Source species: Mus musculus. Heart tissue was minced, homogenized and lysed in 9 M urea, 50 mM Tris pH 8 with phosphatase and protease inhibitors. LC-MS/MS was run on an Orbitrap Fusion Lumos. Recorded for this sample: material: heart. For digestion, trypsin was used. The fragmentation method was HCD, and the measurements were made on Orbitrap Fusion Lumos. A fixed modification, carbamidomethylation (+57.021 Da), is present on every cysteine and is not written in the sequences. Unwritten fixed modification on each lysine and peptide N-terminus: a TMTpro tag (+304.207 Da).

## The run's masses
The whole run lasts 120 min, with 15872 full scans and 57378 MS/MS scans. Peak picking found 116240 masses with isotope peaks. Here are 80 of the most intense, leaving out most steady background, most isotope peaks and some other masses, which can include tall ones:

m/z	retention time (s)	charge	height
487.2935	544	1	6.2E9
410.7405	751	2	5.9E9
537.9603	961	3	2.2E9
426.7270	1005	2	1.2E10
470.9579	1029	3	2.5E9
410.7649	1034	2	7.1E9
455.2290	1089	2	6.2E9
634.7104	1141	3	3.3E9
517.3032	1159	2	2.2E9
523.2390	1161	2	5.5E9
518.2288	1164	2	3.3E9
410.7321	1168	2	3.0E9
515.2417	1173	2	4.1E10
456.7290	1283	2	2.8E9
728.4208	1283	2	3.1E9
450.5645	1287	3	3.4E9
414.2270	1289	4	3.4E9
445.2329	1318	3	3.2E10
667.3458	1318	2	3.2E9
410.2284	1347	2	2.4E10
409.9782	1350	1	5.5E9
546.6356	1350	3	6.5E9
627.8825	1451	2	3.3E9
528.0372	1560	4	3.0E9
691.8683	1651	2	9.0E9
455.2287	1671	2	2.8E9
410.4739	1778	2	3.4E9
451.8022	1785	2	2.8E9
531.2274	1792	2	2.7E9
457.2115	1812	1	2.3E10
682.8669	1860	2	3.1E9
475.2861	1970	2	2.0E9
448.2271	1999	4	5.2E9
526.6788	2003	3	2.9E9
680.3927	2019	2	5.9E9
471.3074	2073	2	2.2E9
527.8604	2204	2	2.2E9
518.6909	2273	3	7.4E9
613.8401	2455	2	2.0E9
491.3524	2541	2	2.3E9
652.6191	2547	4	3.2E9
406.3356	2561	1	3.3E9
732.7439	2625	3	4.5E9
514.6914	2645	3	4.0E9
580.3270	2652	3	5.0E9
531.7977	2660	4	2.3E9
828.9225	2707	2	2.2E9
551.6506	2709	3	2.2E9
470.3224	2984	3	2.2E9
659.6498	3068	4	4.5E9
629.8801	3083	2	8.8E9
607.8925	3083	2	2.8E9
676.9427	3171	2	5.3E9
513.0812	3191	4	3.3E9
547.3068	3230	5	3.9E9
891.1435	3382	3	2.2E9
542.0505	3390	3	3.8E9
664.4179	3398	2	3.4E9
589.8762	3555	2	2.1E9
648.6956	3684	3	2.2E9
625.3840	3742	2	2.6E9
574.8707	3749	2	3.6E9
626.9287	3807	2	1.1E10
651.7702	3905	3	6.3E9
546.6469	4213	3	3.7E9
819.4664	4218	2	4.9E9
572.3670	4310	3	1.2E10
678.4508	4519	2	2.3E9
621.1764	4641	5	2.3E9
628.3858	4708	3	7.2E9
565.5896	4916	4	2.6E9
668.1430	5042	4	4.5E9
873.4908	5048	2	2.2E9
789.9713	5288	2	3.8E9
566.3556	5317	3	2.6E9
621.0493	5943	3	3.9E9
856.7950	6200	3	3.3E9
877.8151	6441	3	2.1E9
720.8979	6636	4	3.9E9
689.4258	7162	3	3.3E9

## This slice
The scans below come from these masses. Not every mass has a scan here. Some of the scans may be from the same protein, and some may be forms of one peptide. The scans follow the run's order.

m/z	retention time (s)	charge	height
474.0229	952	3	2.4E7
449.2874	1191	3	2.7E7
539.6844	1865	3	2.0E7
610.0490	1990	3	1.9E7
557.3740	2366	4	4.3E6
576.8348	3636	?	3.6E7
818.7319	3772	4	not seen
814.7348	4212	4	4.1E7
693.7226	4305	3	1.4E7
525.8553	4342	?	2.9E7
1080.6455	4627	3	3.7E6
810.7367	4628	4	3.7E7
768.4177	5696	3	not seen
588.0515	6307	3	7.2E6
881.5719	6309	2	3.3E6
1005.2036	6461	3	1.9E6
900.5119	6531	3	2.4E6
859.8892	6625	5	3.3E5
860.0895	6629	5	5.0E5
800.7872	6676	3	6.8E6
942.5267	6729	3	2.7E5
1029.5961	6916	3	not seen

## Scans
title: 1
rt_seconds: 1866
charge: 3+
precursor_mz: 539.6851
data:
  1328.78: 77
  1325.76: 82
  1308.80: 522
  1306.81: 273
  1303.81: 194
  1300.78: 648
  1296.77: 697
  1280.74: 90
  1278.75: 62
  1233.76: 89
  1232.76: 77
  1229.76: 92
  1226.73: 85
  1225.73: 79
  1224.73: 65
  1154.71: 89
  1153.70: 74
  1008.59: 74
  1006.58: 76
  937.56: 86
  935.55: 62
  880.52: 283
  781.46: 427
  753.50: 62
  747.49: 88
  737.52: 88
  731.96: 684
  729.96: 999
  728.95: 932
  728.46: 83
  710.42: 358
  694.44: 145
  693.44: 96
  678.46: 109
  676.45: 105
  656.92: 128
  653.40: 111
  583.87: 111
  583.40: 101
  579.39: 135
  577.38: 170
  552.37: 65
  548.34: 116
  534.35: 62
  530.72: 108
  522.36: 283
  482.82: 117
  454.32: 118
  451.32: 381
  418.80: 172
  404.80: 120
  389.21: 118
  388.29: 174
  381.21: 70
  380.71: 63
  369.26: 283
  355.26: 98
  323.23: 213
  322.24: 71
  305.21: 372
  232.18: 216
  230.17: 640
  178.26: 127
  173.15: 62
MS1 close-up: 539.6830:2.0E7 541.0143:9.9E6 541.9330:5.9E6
Fragment assignments: {"451.32": "y1", "522.36": "y2", "653.40": "y3", "710.42": "y4", "781.46": "y5", "880.52": "y6", "737.52": "b1", "369.26": "b1 2+", "418.80": "b2 2+", "454.32": "b3 2+", "482.82": "b4 2+", "548.34": "b5 2+", "583.87": "b6 2+", "305.21": "cleaved tag"}
Assignment: KVAGMAK, probability 99%
Protein: Fatty acid-binding protein, adipocyte (Fabp4, P04117)

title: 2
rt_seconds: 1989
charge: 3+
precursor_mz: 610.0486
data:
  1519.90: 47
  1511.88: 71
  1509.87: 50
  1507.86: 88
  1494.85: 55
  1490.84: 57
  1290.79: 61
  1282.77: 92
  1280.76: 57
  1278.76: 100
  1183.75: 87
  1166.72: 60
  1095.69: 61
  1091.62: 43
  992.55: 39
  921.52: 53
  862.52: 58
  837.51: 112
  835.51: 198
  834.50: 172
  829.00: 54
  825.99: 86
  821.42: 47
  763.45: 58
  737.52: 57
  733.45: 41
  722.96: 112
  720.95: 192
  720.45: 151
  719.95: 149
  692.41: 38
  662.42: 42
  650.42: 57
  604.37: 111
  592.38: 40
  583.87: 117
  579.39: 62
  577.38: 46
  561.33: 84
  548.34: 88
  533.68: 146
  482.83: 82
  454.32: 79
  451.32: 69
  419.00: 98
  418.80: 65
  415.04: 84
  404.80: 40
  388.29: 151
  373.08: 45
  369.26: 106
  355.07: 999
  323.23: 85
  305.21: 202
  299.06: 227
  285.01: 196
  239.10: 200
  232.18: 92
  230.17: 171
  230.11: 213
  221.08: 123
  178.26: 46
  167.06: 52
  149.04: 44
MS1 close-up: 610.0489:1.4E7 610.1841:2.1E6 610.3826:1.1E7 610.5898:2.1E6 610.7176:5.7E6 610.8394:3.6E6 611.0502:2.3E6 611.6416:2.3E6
Against scan 1, the neutral mass is about 211.09 Da heavier. Recurring here: that scan's b1, b1 2+, b2 2+, b3 2+, b4 2+, b5 2+ and b6 2+. Shifted by that mass: that scan's y1 to 662.42 (y3 here), y2 to 733.45 (y4 here), y4 to 921.52 (y6 here), y5 to 992.55 (y7 here), y6 to 1091.62 (y8 here).
Fragment assignments: {"230.11": "y2", "662.42": "y3", "733.45": "y4", "921.52": "y6", "992.55": "y7", "1091.62": "y8", "737.52": "b1", "369.26": "b1 2+", "418.80": "b2 2+", "454.32": "b3 2+", "482.83": "b4 2+", "1095.69": "b5", "548.34": "b5 2+", "1166.72": "b6", "583.87": "b6 2+", "604.37": "parent-NH3 3+", "305.21": "cleaved tag"}
Assignment: KVAGMAKPN, probability 99%
Protein: Fatty acid-binding protein, adipocyte (Fabp4, P04117)

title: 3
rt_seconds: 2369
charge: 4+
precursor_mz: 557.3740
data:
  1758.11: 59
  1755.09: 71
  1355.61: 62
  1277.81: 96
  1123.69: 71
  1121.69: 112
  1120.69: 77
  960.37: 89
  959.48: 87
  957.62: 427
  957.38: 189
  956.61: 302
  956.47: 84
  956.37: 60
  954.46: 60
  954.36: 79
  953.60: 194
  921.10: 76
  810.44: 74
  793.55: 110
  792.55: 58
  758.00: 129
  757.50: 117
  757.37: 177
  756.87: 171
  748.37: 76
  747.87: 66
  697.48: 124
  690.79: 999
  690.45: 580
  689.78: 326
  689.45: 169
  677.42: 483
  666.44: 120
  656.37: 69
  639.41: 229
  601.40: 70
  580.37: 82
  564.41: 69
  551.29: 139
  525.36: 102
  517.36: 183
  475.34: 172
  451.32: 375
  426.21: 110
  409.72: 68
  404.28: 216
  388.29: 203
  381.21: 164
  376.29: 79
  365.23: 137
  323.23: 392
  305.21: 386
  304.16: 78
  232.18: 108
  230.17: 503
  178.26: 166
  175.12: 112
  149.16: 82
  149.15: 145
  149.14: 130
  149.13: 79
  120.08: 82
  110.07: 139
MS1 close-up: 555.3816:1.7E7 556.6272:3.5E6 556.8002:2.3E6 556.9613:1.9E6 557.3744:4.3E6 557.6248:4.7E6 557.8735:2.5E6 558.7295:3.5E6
Fragment assignments: {"451.32": "y1", "580.37": "y2", "677.42": "y3", "1277.81": "y6", "639.41": "y6 2+", "404.28": "b1", "517.36": "b2", "475.34": "b3 2+", "376.29": "a1", "305.21": "cleaved tag"}
Assignment: VLKPAKPEK, probability 99%
Protein: ATP-binding cassette sub-family F member 1 (Abcf1, Q6P542)

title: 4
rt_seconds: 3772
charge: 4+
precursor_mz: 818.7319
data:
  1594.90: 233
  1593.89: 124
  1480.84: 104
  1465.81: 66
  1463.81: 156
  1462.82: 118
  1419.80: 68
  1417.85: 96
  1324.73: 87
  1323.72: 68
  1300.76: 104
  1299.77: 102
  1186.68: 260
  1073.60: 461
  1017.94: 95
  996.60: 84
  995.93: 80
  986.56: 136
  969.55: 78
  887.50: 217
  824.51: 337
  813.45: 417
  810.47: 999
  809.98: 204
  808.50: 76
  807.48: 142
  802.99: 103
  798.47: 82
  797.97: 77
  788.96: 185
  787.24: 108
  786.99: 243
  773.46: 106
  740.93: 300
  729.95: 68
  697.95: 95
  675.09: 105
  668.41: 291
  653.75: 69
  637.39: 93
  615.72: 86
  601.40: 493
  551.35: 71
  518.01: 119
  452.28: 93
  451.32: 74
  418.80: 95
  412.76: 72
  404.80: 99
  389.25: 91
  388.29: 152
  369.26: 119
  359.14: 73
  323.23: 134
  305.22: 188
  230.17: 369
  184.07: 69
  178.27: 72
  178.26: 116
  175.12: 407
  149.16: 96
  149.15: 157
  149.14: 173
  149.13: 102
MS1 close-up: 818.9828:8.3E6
Fragment assignments: {"175.12": "y1", "389.25": "y3", "601.40": "y5", "773.46": "y7", "887.50": "y8", "986.56": "y9", "1073.60": "y10", "1186.68": "y11", "1299.77": "y12", "369.26": "b1 2+", "418.80": "b2 2+", "1593.89": "y15-CH4SO", "359.14": "int(PNM[Oxidation])", "305.22": "cleaved tag", "1300.76": "y12 isotope", "1594.90": "y15-CH4SO isotope"}
Assignment: KVAGM[Oxidation]AKPNM[Oxidation]IISVNGDLVTIR, probability 99%
Protein: Fatty acid-binding protein, adipocyte (Fabp4, P04117)

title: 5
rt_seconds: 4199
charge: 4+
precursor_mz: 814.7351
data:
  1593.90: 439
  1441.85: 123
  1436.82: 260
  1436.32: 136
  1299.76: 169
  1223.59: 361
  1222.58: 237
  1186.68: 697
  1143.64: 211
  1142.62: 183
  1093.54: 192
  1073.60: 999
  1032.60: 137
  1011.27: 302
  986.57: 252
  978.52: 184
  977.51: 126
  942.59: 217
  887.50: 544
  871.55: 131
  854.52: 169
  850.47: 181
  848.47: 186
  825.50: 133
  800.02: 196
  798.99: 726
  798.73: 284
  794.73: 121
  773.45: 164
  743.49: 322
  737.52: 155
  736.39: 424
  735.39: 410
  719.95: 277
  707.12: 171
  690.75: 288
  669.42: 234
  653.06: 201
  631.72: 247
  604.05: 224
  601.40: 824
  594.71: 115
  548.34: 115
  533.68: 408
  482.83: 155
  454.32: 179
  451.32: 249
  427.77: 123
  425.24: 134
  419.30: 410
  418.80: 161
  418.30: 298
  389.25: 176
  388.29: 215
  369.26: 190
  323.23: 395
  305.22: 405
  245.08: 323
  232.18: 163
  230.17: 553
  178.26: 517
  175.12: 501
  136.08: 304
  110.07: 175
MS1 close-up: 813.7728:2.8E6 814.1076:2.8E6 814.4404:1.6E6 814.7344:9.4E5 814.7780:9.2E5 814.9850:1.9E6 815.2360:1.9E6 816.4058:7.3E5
Relative to scan 4, the neutral mass is about 15.99 Da lighter. Shared peaks include that scan's y3, y5, y7, y8, y9, y10, y11 and y12.
Fragment assignments: {"175.12": "y1", "389.25": "y3", "601.40": "y5", "773.45": "y7", "887.50": "y8", "986.57": "y9", "1073.60": "y10", "1186.68": "y11", "1299.76": "y12", "737.52": "b1", "369.26": "b1 2+", "418.80": "b2 2+", "454.32": "b3 2+", "482.83": "b4 2+", "548.34": "b5 2+", "800.02": "b7 2+", "533.68": "b7 3+", "604.05": "b9 3+", "653.06": "b10 3+", "690.75": "b11 3+", "1593.90": "y15-CH4SO", "798.73": "parent-CH4SO 4+", "305.22": "cleaved tag", "798.99": "parent-CH4SO 4+ isotope"}
Assignment: KVAGMAKPNM[Oxidation]IISVNGDLVTIR, probability 98%
Protein: Fatty acid-binding protein, adipocyte (Fabp4, P04117)

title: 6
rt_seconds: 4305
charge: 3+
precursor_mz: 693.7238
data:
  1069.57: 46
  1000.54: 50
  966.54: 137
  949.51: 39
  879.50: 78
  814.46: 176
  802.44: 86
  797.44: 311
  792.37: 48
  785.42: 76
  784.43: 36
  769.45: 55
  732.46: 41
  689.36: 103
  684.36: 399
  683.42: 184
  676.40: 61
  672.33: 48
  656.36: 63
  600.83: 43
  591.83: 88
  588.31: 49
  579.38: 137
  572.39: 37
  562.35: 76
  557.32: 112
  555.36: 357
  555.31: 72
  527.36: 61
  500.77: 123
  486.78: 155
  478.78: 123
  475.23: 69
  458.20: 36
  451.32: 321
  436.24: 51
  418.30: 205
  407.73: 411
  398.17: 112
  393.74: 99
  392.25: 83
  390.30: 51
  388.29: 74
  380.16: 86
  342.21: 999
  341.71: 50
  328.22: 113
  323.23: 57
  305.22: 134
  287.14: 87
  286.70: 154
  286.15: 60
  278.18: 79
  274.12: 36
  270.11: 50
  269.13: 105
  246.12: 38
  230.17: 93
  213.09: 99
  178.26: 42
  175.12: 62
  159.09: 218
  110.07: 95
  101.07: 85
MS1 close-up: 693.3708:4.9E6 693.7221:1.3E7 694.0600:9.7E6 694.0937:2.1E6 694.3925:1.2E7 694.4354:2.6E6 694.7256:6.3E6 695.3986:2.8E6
Fragment assignments: {"451.32": "y1", "579.38": "y2", "879.50": "y4", "966.54": "y5", "418.30": "b1", "555.36": "b2", "278.18": "b2 2+", "683.42": "b3", "342.21": "b3 2+", "814.46": "b4", "407.73": "b4 2+", "1000.54": "b5", "500.77": "b5 2+", "557.32": "b6 2+", "600.83": "b7 2+", "562.35": "y2-NH3", "676.40": "y3-NH3", "949.51": "y5-NH3", "797.44": "b4-NH3", "591.83": "b7-H2O 2+", "390.30": "a1", "527.36": "a2", "246.12": "int(SW-CO)", "274.12": "int(SW)", "101.07": "immonium Q", "110.07": "immonium H", "159.09": "immonium W", "305.22": "cleaved tag"}
Assignment: LHQMWLSWNQK, probability 99%
Protein: Perilipin-3 (Plin3, Q9DBG5)

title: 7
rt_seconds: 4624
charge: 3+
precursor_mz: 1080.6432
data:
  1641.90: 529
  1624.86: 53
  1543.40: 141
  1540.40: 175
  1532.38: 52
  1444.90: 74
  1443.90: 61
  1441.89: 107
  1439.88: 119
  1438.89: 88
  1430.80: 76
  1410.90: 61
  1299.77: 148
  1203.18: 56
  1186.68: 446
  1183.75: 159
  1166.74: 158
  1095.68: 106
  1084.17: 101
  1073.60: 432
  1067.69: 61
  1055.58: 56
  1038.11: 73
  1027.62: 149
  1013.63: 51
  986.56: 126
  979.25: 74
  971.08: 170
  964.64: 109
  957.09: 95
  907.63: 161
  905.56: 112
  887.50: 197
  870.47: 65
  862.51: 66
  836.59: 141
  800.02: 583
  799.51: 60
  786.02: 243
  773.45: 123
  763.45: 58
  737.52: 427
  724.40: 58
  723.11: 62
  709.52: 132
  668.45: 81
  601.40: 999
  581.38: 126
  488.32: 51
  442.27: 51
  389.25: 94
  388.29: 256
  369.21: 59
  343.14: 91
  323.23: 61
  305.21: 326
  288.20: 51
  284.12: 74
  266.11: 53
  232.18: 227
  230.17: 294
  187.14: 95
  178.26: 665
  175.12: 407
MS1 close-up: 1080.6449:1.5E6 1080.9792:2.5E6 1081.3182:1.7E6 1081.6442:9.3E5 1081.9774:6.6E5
Compared with scan 5, the neutral mass is about 16.00 Da lighter. Shared peaks include scan 5's y3, y5, y7, y8, y9, y10, y11 and y12.
Fragment assignments: {"175.12": "y1", "288.20": "y2", "389.25": "y3", "488.32": "y4", "601.40": "y5", "773.45": "y7", "887.50": "y8", "986.56": "y9", "1073.60": "y10", "1186.68": "y11", "1299.77": "y12", "1430.80": "y13", "1641.90": "y15", "737.52": "b1", "836.59": "b2", "907.63": "b3", "964.64": "b4", "1095.68": "b5", "800.02": "b7 2+", "905.56": "b9 2+", "971.08": "b10 2+", "1027.62": "b11 2+", "1084.17": "b12 2+", "870.47": "y8-NH3", "1055.58": "y10-H2O", "1624.86": "y15-NH3", "709.52": "a1", "1067.69": "a5", "343.14": "int(PNM)", "305.21": "cleaved tag"}
Assignment: KVAGMAKPNMIISVNGDLVTIR, probability 99%
Protein: Fatty acid-binding protein, adipocyte (Fabp4, P04117)

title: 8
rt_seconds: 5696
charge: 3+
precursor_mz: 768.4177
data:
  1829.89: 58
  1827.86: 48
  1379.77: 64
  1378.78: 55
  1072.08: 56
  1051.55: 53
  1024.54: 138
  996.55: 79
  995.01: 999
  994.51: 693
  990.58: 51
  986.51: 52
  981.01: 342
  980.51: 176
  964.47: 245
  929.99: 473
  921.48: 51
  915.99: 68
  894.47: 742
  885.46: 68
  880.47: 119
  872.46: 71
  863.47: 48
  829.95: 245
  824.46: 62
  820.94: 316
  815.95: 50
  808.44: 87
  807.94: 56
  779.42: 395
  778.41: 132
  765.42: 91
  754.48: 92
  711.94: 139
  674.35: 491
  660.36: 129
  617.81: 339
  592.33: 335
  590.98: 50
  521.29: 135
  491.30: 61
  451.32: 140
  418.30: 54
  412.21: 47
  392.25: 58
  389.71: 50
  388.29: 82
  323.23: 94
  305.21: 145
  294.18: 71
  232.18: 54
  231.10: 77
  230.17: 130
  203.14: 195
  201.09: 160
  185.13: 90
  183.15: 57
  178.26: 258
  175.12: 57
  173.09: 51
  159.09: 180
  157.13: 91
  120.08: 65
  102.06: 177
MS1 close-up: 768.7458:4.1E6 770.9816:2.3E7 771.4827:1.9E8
Fragment assignments: {"203.14": "y2", "392.25": "b1", "521.29": "b2", "592.33": "b3", "778.41": "b4", "964.47": "b6", "617.81": "b8 2+", "674.35": "b9 2+", "779.42": "b11 2+", "829.95": "b12 2+", "894.47": "b13 2+", "929.99": "b14 2+", "994.51": "b15 2+", "185.13": "y2-H2O", "820.94": "b12-H2O 2+", "885.46": "b13-H2O 2+", "173.09": "int(EA-CO)", "201.09": "int(EA)", "231.10": "int(TE)", "102.06": "immonium E", "159.09": "immonium W", "305.21": "cleaved tag", "995.01": "b15 2+ isotope"}
Assignment: SEAWADNRLPLTEAELAL, probability 90%
Protein: Perilipin-3 (Plin3, Q9DBG5)

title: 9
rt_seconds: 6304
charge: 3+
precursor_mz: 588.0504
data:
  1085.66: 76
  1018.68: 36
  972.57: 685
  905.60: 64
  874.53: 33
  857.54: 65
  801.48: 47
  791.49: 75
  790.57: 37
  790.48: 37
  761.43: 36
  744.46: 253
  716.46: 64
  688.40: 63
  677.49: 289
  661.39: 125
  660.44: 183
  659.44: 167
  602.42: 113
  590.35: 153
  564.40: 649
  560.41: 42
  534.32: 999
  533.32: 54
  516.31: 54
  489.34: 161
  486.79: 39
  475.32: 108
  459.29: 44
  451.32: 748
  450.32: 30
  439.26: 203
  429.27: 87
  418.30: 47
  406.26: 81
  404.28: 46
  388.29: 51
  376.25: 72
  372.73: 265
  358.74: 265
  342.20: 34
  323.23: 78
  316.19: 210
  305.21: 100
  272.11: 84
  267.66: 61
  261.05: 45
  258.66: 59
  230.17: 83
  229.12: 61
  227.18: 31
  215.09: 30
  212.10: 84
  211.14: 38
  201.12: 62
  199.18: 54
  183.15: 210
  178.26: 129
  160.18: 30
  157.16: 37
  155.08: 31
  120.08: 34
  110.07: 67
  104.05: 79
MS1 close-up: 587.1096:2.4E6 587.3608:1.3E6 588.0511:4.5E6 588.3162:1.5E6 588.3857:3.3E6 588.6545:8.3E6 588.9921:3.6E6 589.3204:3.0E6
Fragment assignments: {"451.32": "y1", "564.40": "y2", "677.49": "y3", "790.57": "y4", "905.60": "y5", "1018.68": "y6", "406.26": "b1", "534.32": "b2", "744.46": "b4", "857.54": "b5", "972.57": "b6", "1085.66": "b7", "516.31": "b2-H2O", "716.46": "a4", "183.15": "int(PI-CO)", "199.18": "int(IL-CO)", "201.12": "int(LD-CO)", "211.14": "int(PI)", "227.18": "int(IL)", "229.12": "int(LD)", "342.20": "int(ILD)", "439.26": "int(PILD)", "305.21": "cleaved tag"}
Assignment: TQPILDILLK, probability 99%
Protein: Calcium-binding protein 39 (Cab39, Q06138)

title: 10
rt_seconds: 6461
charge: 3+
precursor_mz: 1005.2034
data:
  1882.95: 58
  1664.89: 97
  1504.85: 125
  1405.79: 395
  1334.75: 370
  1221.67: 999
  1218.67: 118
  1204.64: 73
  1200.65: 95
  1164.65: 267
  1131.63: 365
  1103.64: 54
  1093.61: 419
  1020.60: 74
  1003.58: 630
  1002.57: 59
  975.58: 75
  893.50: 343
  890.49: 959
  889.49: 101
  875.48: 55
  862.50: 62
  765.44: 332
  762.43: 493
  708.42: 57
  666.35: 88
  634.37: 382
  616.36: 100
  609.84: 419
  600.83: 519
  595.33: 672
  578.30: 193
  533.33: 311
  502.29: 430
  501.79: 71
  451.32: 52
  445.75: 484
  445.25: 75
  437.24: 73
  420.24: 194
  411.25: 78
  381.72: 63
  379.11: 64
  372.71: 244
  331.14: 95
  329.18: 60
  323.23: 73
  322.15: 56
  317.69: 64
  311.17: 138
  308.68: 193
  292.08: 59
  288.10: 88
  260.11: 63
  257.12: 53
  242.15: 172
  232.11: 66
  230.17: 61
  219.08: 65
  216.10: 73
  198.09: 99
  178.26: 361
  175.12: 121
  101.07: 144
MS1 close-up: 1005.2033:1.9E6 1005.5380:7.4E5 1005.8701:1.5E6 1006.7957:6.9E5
Fragment assignments: {"175.12": "y1", "411.25": "y3", "595.33": "y5", "708.42": "y6", "765.44": "y7", "893.50": "y8", "1093.61": "y10", "1164.65": "y11", "1221.67": "y12", "1334.75": "y13", "1405.79": "y14", "1504.85": "y15", "1664.89": "y16", "1882.95": "y18", "420.24": "b1", "533.33": "b2", "634.37": "b3", "762.43": "b4", "890.49": "b5", "1003.58": "b6", "1131.63": "b7", "1218.67": "b8", "578.30": "y5-NH3", "875.48": "y8-H2O", "1204.64": "y12-NH3", "616.36": "b3-H2O", "1200.65": "b8-H2O", "862.50": "a5", "975.58": "a6", "1103.64": "a7", "198.09": "int(QS-H2O)", "216.10": "int(QS)", "219.08": "int(SM)", "232.11": "int(CV-CO)", "242.15": "int(QL)", "257.12": "int(QQ)", "260.11": "int(CV)", "292.08": "int(MC)", "311.17": "int(LQS-H2O)", "322.15": "int(PSH)", "329.18": "int(LQS)", "331.14": "int(CVA)", "379.11": "int(SMC)", "101.07": "immonium Q"}
Assignment: DITQQLQSMCVALGASIQGLPSHVR, probability 99%
Protein: Perilipin-3 (Plin3, Q9DBG5)

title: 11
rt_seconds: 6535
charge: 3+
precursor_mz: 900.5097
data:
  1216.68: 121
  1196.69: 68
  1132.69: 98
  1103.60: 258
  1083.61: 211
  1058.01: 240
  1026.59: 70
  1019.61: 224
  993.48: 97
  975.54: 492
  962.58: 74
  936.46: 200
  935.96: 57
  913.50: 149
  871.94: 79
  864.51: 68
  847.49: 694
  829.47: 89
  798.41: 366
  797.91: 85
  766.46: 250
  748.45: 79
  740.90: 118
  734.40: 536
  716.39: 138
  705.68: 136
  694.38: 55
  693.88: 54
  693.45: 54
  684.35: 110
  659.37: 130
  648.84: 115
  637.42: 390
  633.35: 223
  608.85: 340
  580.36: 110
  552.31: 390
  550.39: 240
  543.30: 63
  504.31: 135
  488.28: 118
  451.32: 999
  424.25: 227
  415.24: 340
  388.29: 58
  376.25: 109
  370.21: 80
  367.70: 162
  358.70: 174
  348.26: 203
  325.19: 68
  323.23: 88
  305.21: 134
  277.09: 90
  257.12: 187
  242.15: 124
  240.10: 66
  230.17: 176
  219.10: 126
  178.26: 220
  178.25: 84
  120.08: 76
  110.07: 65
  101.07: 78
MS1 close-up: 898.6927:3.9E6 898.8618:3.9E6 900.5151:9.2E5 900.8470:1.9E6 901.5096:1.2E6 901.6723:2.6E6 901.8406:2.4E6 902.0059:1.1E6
Fragment assignments: {"451.32": "y1", "550.39": "y2", "637.42": "y3", "766.46": "y4", "913.50": "y5", "1026.59": "y6", "1083.61": "y7", "1196.69": "y8", "376.25": "b1", "504.31": "b2", "633.35": "b3", "734.40": "b4", "847.49": "b5", "975.54": "b6", "1103.60": "b7", "1216.68": "b8", "748.45": "y4-H2O", "962.58": "y6-CH4SO", "1019.61": "y7-CH4SO", "1132.69": "y8-CH4SO", "716.39": "b4-H2O", "829.47": "b5-H2O", "348.26": "a1", "242.15": "int(LQ)", "257.12": "int(QQ)", "277.09": "int(M[Oxidation]E)", "370.21": "int(LQQ)", "101.07": "immonium Q", "305.21": "cleaved tag"}
Assignment: AQETLQQLTSVLGLM[Oxidation]ESVK, probability 99%
Protein: Perilipin-3 (Plin3, Q9DBG5)

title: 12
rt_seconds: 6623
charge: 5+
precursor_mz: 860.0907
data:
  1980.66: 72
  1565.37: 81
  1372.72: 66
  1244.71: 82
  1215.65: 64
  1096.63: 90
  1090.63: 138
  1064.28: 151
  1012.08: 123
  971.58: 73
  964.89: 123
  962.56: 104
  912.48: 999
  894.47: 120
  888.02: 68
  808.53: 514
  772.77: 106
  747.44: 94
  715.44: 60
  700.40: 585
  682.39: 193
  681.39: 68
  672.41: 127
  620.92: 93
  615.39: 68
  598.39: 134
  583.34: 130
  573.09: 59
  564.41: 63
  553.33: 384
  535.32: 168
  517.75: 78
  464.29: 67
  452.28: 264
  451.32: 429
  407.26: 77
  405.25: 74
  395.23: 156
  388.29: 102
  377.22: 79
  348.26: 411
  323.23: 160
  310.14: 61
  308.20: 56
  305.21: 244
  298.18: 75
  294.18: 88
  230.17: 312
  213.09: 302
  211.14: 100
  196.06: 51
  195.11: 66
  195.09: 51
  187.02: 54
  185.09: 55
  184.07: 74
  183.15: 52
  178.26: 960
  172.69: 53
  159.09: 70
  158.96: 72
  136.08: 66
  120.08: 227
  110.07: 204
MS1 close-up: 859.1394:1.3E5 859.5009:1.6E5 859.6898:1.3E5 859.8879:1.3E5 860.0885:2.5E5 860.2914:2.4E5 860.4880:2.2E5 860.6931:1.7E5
Fragment assignments: {"451.32": "y1", "598.39": "y2", "808.53": "y4", "620.92": "y5 2+", "888.02": "y10 2+", "1012.08": "y12 2+", "772.77": "y15 3+", "964.89": "y21 3+", "452.28": "b1", "553.33": "b2", "700.40": "b3", "912.48": "b5", "535.32": "b2-H2O", "682.39": "b3-H2O", "894.47": "b5-H2O", "672.41": "a3", "183.15": "int(PL-CO)", "185.09": "int(SP)", "195.09": "int(HG)", "195.11": "int(PP)", "211.14": "int(PL)", "213.09": "int(PD)", "294.18": "int(PPV)", "298.18": "int(PLS)", "308.20": "int(PPL)", "310.14": "int(PDP)", "395.23": "int(PPLS)", "405.25": "int(PPPL)", "407.26": "int(PPVL)", "464.29": "int(PPVLG)", "110.07": "immonium H", "120.08": "immonium F", "136.08": "immonium Y", "305.21": "cleaved tag"}
Assignment: FTFPDPPPLSPPVLGLHGVTFGYEGQKPLFK as its M+1 isotope, probability 90%
Protein: ATP-binding cassette sub-family F member 1 (Abcf1, Q6P542)

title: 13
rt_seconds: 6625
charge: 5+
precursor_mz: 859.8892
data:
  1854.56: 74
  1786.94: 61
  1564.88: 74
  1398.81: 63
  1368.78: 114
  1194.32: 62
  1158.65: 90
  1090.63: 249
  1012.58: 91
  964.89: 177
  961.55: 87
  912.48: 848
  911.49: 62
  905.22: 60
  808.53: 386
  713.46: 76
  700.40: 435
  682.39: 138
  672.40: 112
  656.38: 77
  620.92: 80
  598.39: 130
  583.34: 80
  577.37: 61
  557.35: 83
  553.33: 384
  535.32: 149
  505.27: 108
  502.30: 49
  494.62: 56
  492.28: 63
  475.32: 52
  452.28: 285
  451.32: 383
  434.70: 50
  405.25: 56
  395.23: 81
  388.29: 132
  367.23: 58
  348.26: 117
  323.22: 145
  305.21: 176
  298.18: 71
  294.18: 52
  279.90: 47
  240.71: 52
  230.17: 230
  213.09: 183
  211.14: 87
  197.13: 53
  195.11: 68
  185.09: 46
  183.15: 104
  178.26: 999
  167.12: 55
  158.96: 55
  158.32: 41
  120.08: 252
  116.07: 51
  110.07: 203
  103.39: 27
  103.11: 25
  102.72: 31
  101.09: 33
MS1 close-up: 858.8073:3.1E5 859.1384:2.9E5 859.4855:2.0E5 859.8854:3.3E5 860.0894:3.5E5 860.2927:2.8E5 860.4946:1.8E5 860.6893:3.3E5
Fragment assignments: {"451.32": "y1", "598.39": "y2", "808.53": "y4", "620.92": "y5 2+", "713.46": "y7 2+", "961.55": "y11 2+", "1158.65": "y15 2+", "964.89": "y21 3+", "452.28": "b1", "553.33": "b2", "700.40": "b3", "912.48": "b5", "535.32": "b2-H2O", "682.39": "b3-H2O", "672.40": "a3", "167.12": "int(PP-CO)", "183.15": "int(PL-CO)", "185.09": "int(SP)", "195.11": "int(PP)", "197.13": "int(PV)", "211.14": "int(PL)", "213.09": "int(PD)", "294.18": "int(PPV)", "298.18": "int(PLS)", "367.23": "int(PVLG)", "395.23": "int(PPLS)", "405.25": "int(PPPL)", "492.28": "int(PPPLS)", "110.07": "immonium H", "120.08": "immonium F", "305.21": "cleaved tag"}
Assignment: FTFPDPPPLSPPVLGLHGVTFGYEGQKPLFK, probability 90%
Protein: ATP-binding cassette sub-family F member 1 (Abcf1, Q6P542)

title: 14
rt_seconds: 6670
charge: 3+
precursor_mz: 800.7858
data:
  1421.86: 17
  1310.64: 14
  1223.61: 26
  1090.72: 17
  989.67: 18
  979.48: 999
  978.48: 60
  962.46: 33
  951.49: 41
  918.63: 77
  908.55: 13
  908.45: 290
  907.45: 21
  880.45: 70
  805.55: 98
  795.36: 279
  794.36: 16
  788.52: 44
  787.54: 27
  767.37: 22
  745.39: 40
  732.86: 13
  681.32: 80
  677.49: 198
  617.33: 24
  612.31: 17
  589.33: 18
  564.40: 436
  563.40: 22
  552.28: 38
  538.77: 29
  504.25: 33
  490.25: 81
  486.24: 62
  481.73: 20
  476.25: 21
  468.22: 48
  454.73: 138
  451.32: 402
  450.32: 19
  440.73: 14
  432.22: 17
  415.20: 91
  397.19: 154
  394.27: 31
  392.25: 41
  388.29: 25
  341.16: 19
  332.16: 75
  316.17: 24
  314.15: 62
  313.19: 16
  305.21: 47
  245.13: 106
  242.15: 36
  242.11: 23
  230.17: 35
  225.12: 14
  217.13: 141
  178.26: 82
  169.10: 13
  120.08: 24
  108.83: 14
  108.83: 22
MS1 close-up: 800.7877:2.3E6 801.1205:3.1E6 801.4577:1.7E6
Fragment assignments: {"451.32": "y1", "564.40": "y2", "677.49": "y3", "805.55": "y4", "918.63": "y5", "989.67": "y6", "1090.72": "y7", "1421.86": "y10", "392.25": "b1", "552.28": "b2", "681.32": "b3", "795.36": "b4", "908.45": "b5", "979.48": "b6", "1223.61": "b8", "1310.64": "b9", "787.54": "y4-H2O", "788.52": "y4-NH3", "962.46": "b6-NH3", "767.37": "a4", "880.45": "a5", "951.49": "a6", "169.10": "int(AP)", "217.13": "int(PF-CO)", "242.15": "int(LQ)", "245.13": "int(PF)", "313.19": "int(ALQ)", "314.15": "int(PFS-H2O)", "316.17": "int(APF)", "332.16": "int(PFS)", "504.25": "int(PFSTA)", "617.33": "int(PFSTAL)", "120.08": "immonium F", "305.21": "cleaved tag"}
Assignment: SCENLAPFSTALQLLK, probability 99%
Protein: Aminoacyl tRNA synthase complex-interacting multifunctional protein 2 (Aimp2, Q8R010)

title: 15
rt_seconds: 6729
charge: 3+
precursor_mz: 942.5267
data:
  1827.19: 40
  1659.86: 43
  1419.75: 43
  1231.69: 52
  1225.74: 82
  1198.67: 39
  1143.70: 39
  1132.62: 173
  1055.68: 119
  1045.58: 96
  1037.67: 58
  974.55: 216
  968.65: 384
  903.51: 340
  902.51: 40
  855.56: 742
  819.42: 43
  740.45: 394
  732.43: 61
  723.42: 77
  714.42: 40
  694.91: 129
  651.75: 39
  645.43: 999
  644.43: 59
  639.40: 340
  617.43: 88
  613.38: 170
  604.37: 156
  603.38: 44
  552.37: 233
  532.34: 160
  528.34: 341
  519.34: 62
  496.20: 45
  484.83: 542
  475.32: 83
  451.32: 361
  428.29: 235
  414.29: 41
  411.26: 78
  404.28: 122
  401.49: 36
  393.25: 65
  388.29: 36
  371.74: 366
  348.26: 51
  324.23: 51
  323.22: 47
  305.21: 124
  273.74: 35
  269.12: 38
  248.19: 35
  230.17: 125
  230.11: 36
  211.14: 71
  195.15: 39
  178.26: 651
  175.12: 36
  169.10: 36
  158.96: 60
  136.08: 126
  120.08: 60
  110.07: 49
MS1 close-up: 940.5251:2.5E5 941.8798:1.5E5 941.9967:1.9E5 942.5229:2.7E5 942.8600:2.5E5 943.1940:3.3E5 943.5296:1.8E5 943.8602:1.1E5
Fragment assignments: {"451.32": "y1", "552.37": "y2", "639.40": "y3", "740.45": "y4", "903.51": "y5", "974.55": "y6", "1045.58": "y7", "1132.62": "y8", "1231.69": "y9", "1419.75": "y11", "404.28": "b1", "475.32": "b2", "532.34": "b3", "645.43": "b4", "855.56": "b6", "968.65": "b7", "1055.68": "b8", "723.42": "y4-NH3", "1037.67": "b8-H2O", "1225.74": "b10-H2O", "617.43": "a4", "211.14": "int(LP)", "230.11": "int(SAA)", "324.23": "int(LPL)", "411.26": "int(PLIS)", "136.08": "immonium Y", "305.21": "cleaved tag"}
Assignment: VAGLPLISSTYGMVSAAYTSTK, probability 99%
Protein: Perilipin-3 (Plin3, Q9DBG5)

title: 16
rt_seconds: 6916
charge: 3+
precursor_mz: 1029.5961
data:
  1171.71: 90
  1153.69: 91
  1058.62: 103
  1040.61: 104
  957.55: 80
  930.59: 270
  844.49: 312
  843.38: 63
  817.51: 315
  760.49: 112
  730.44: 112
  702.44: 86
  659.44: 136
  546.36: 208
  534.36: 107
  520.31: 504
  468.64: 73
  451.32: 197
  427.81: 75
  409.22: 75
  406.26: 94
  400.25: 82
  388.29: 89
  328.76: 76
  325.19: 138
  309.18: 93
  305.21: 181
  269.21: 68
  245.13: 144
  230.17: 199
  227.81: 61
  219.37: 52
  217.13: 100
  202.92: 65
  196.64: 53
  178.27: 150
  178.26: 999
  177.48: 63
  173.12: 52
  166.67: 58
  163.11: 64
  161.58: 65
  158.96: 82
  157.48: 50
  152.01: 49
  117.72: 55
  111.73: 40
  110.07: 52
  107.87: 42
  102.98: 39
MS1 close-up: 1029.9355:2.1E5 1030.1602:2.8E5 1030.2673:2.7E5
Fragment assignments: {"451.32": "y1", "406.26": "b1", "520.31": "b2", "730.44": "b4", "844.49": "b5", "1058.62": "b7", "1171.71": "b8", "1040.61": "b7-H2O", "1153.69": "b8-H2O", "702.44": "a4", "325.19": "int(NPL)", "305.21": "cleaved tag"}
Assignment: TNPLNITLPFSFIDYYKK, probability 90%
Protein: Heat shock 70 kDa protein 12A (Hspa12a, Q8K0U4)

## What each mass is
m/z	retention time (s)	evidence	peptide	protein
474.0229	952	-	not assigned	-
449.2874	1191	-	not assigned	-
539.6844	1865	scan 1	KVAGMAK	Fabp4
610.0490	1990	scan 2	KVAGMAKPN	Fabp4
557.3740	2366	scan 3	VLKPAKPEK	Abcf1
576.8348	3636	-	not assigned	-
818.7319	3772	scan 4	KVAGM[Oxidation]AKPNM[Oxidation]IISVNGDLVTIR	Fabp4
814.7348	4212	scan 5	KVAGMAKPNM[Oxidation]IISVNGDLVTIR	Fabp4
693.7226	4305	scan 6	LHQMWLSWNQK	Plin3
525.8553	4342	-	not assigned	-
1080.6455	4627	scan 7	KVAGMAKPNMIISVNGDLVTIR	Fabp4
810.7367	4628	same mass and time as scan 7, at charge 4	KVAGMAKPNMIISVNGDLVTIR	Fabp4
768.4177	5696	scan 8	SEAWADNRLPLTEAELAL	Plin3
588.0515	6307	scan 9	TQPILDILLK	Cab39
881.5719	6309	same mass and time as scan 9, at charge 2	TQPILDILLK	Cab39
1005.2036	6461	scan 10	DITQQLQSMCVALGASIQGLPSHVR	Plin3
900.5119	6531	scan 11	AQETLQQLTSVLGLM[Oxidation]ESVK	Plin3
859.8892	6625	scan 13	FTFPDPPPLSPPVLGLHGVTFGYEGQKPLFK	Abcf1
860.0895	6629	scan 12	FTFPDPPPLSPPVLGLHGVTFGYEGQKPLFK as its M+1 isotope	Abcf1
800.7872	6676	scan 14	SCENLAPFSTALQLLK	Aimp2
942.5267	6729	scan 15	VAGLPLISSTYGMVSAAYTSTK	Plin3
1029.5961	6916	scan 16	TNPLNITLPFSFIDYYKK	Hspa12a

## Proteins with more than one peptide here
- Scans 1, 2, 4, 5 and 7: 3 peptides of Fatty acid-binding protein, adipocyte (Fabp4, P04117). These scans cover residues 32-53 of its 132 residues.
- Scans 3, 12 and 13: 2 peptides of ATP-binding cassette sub-family F member 1 (Abcf1, Q6P542). These scans cover residues 149-157 and 604-634 of its 837 residues.
- Scans 6, 8, 10, 11 and 15: 5 peptides of Perilipin-3 (Plin3, Q9DBG5). These scans cover residues 29-50, 200-217, 269-287, 301-311 and 336-360 of its 437 residues.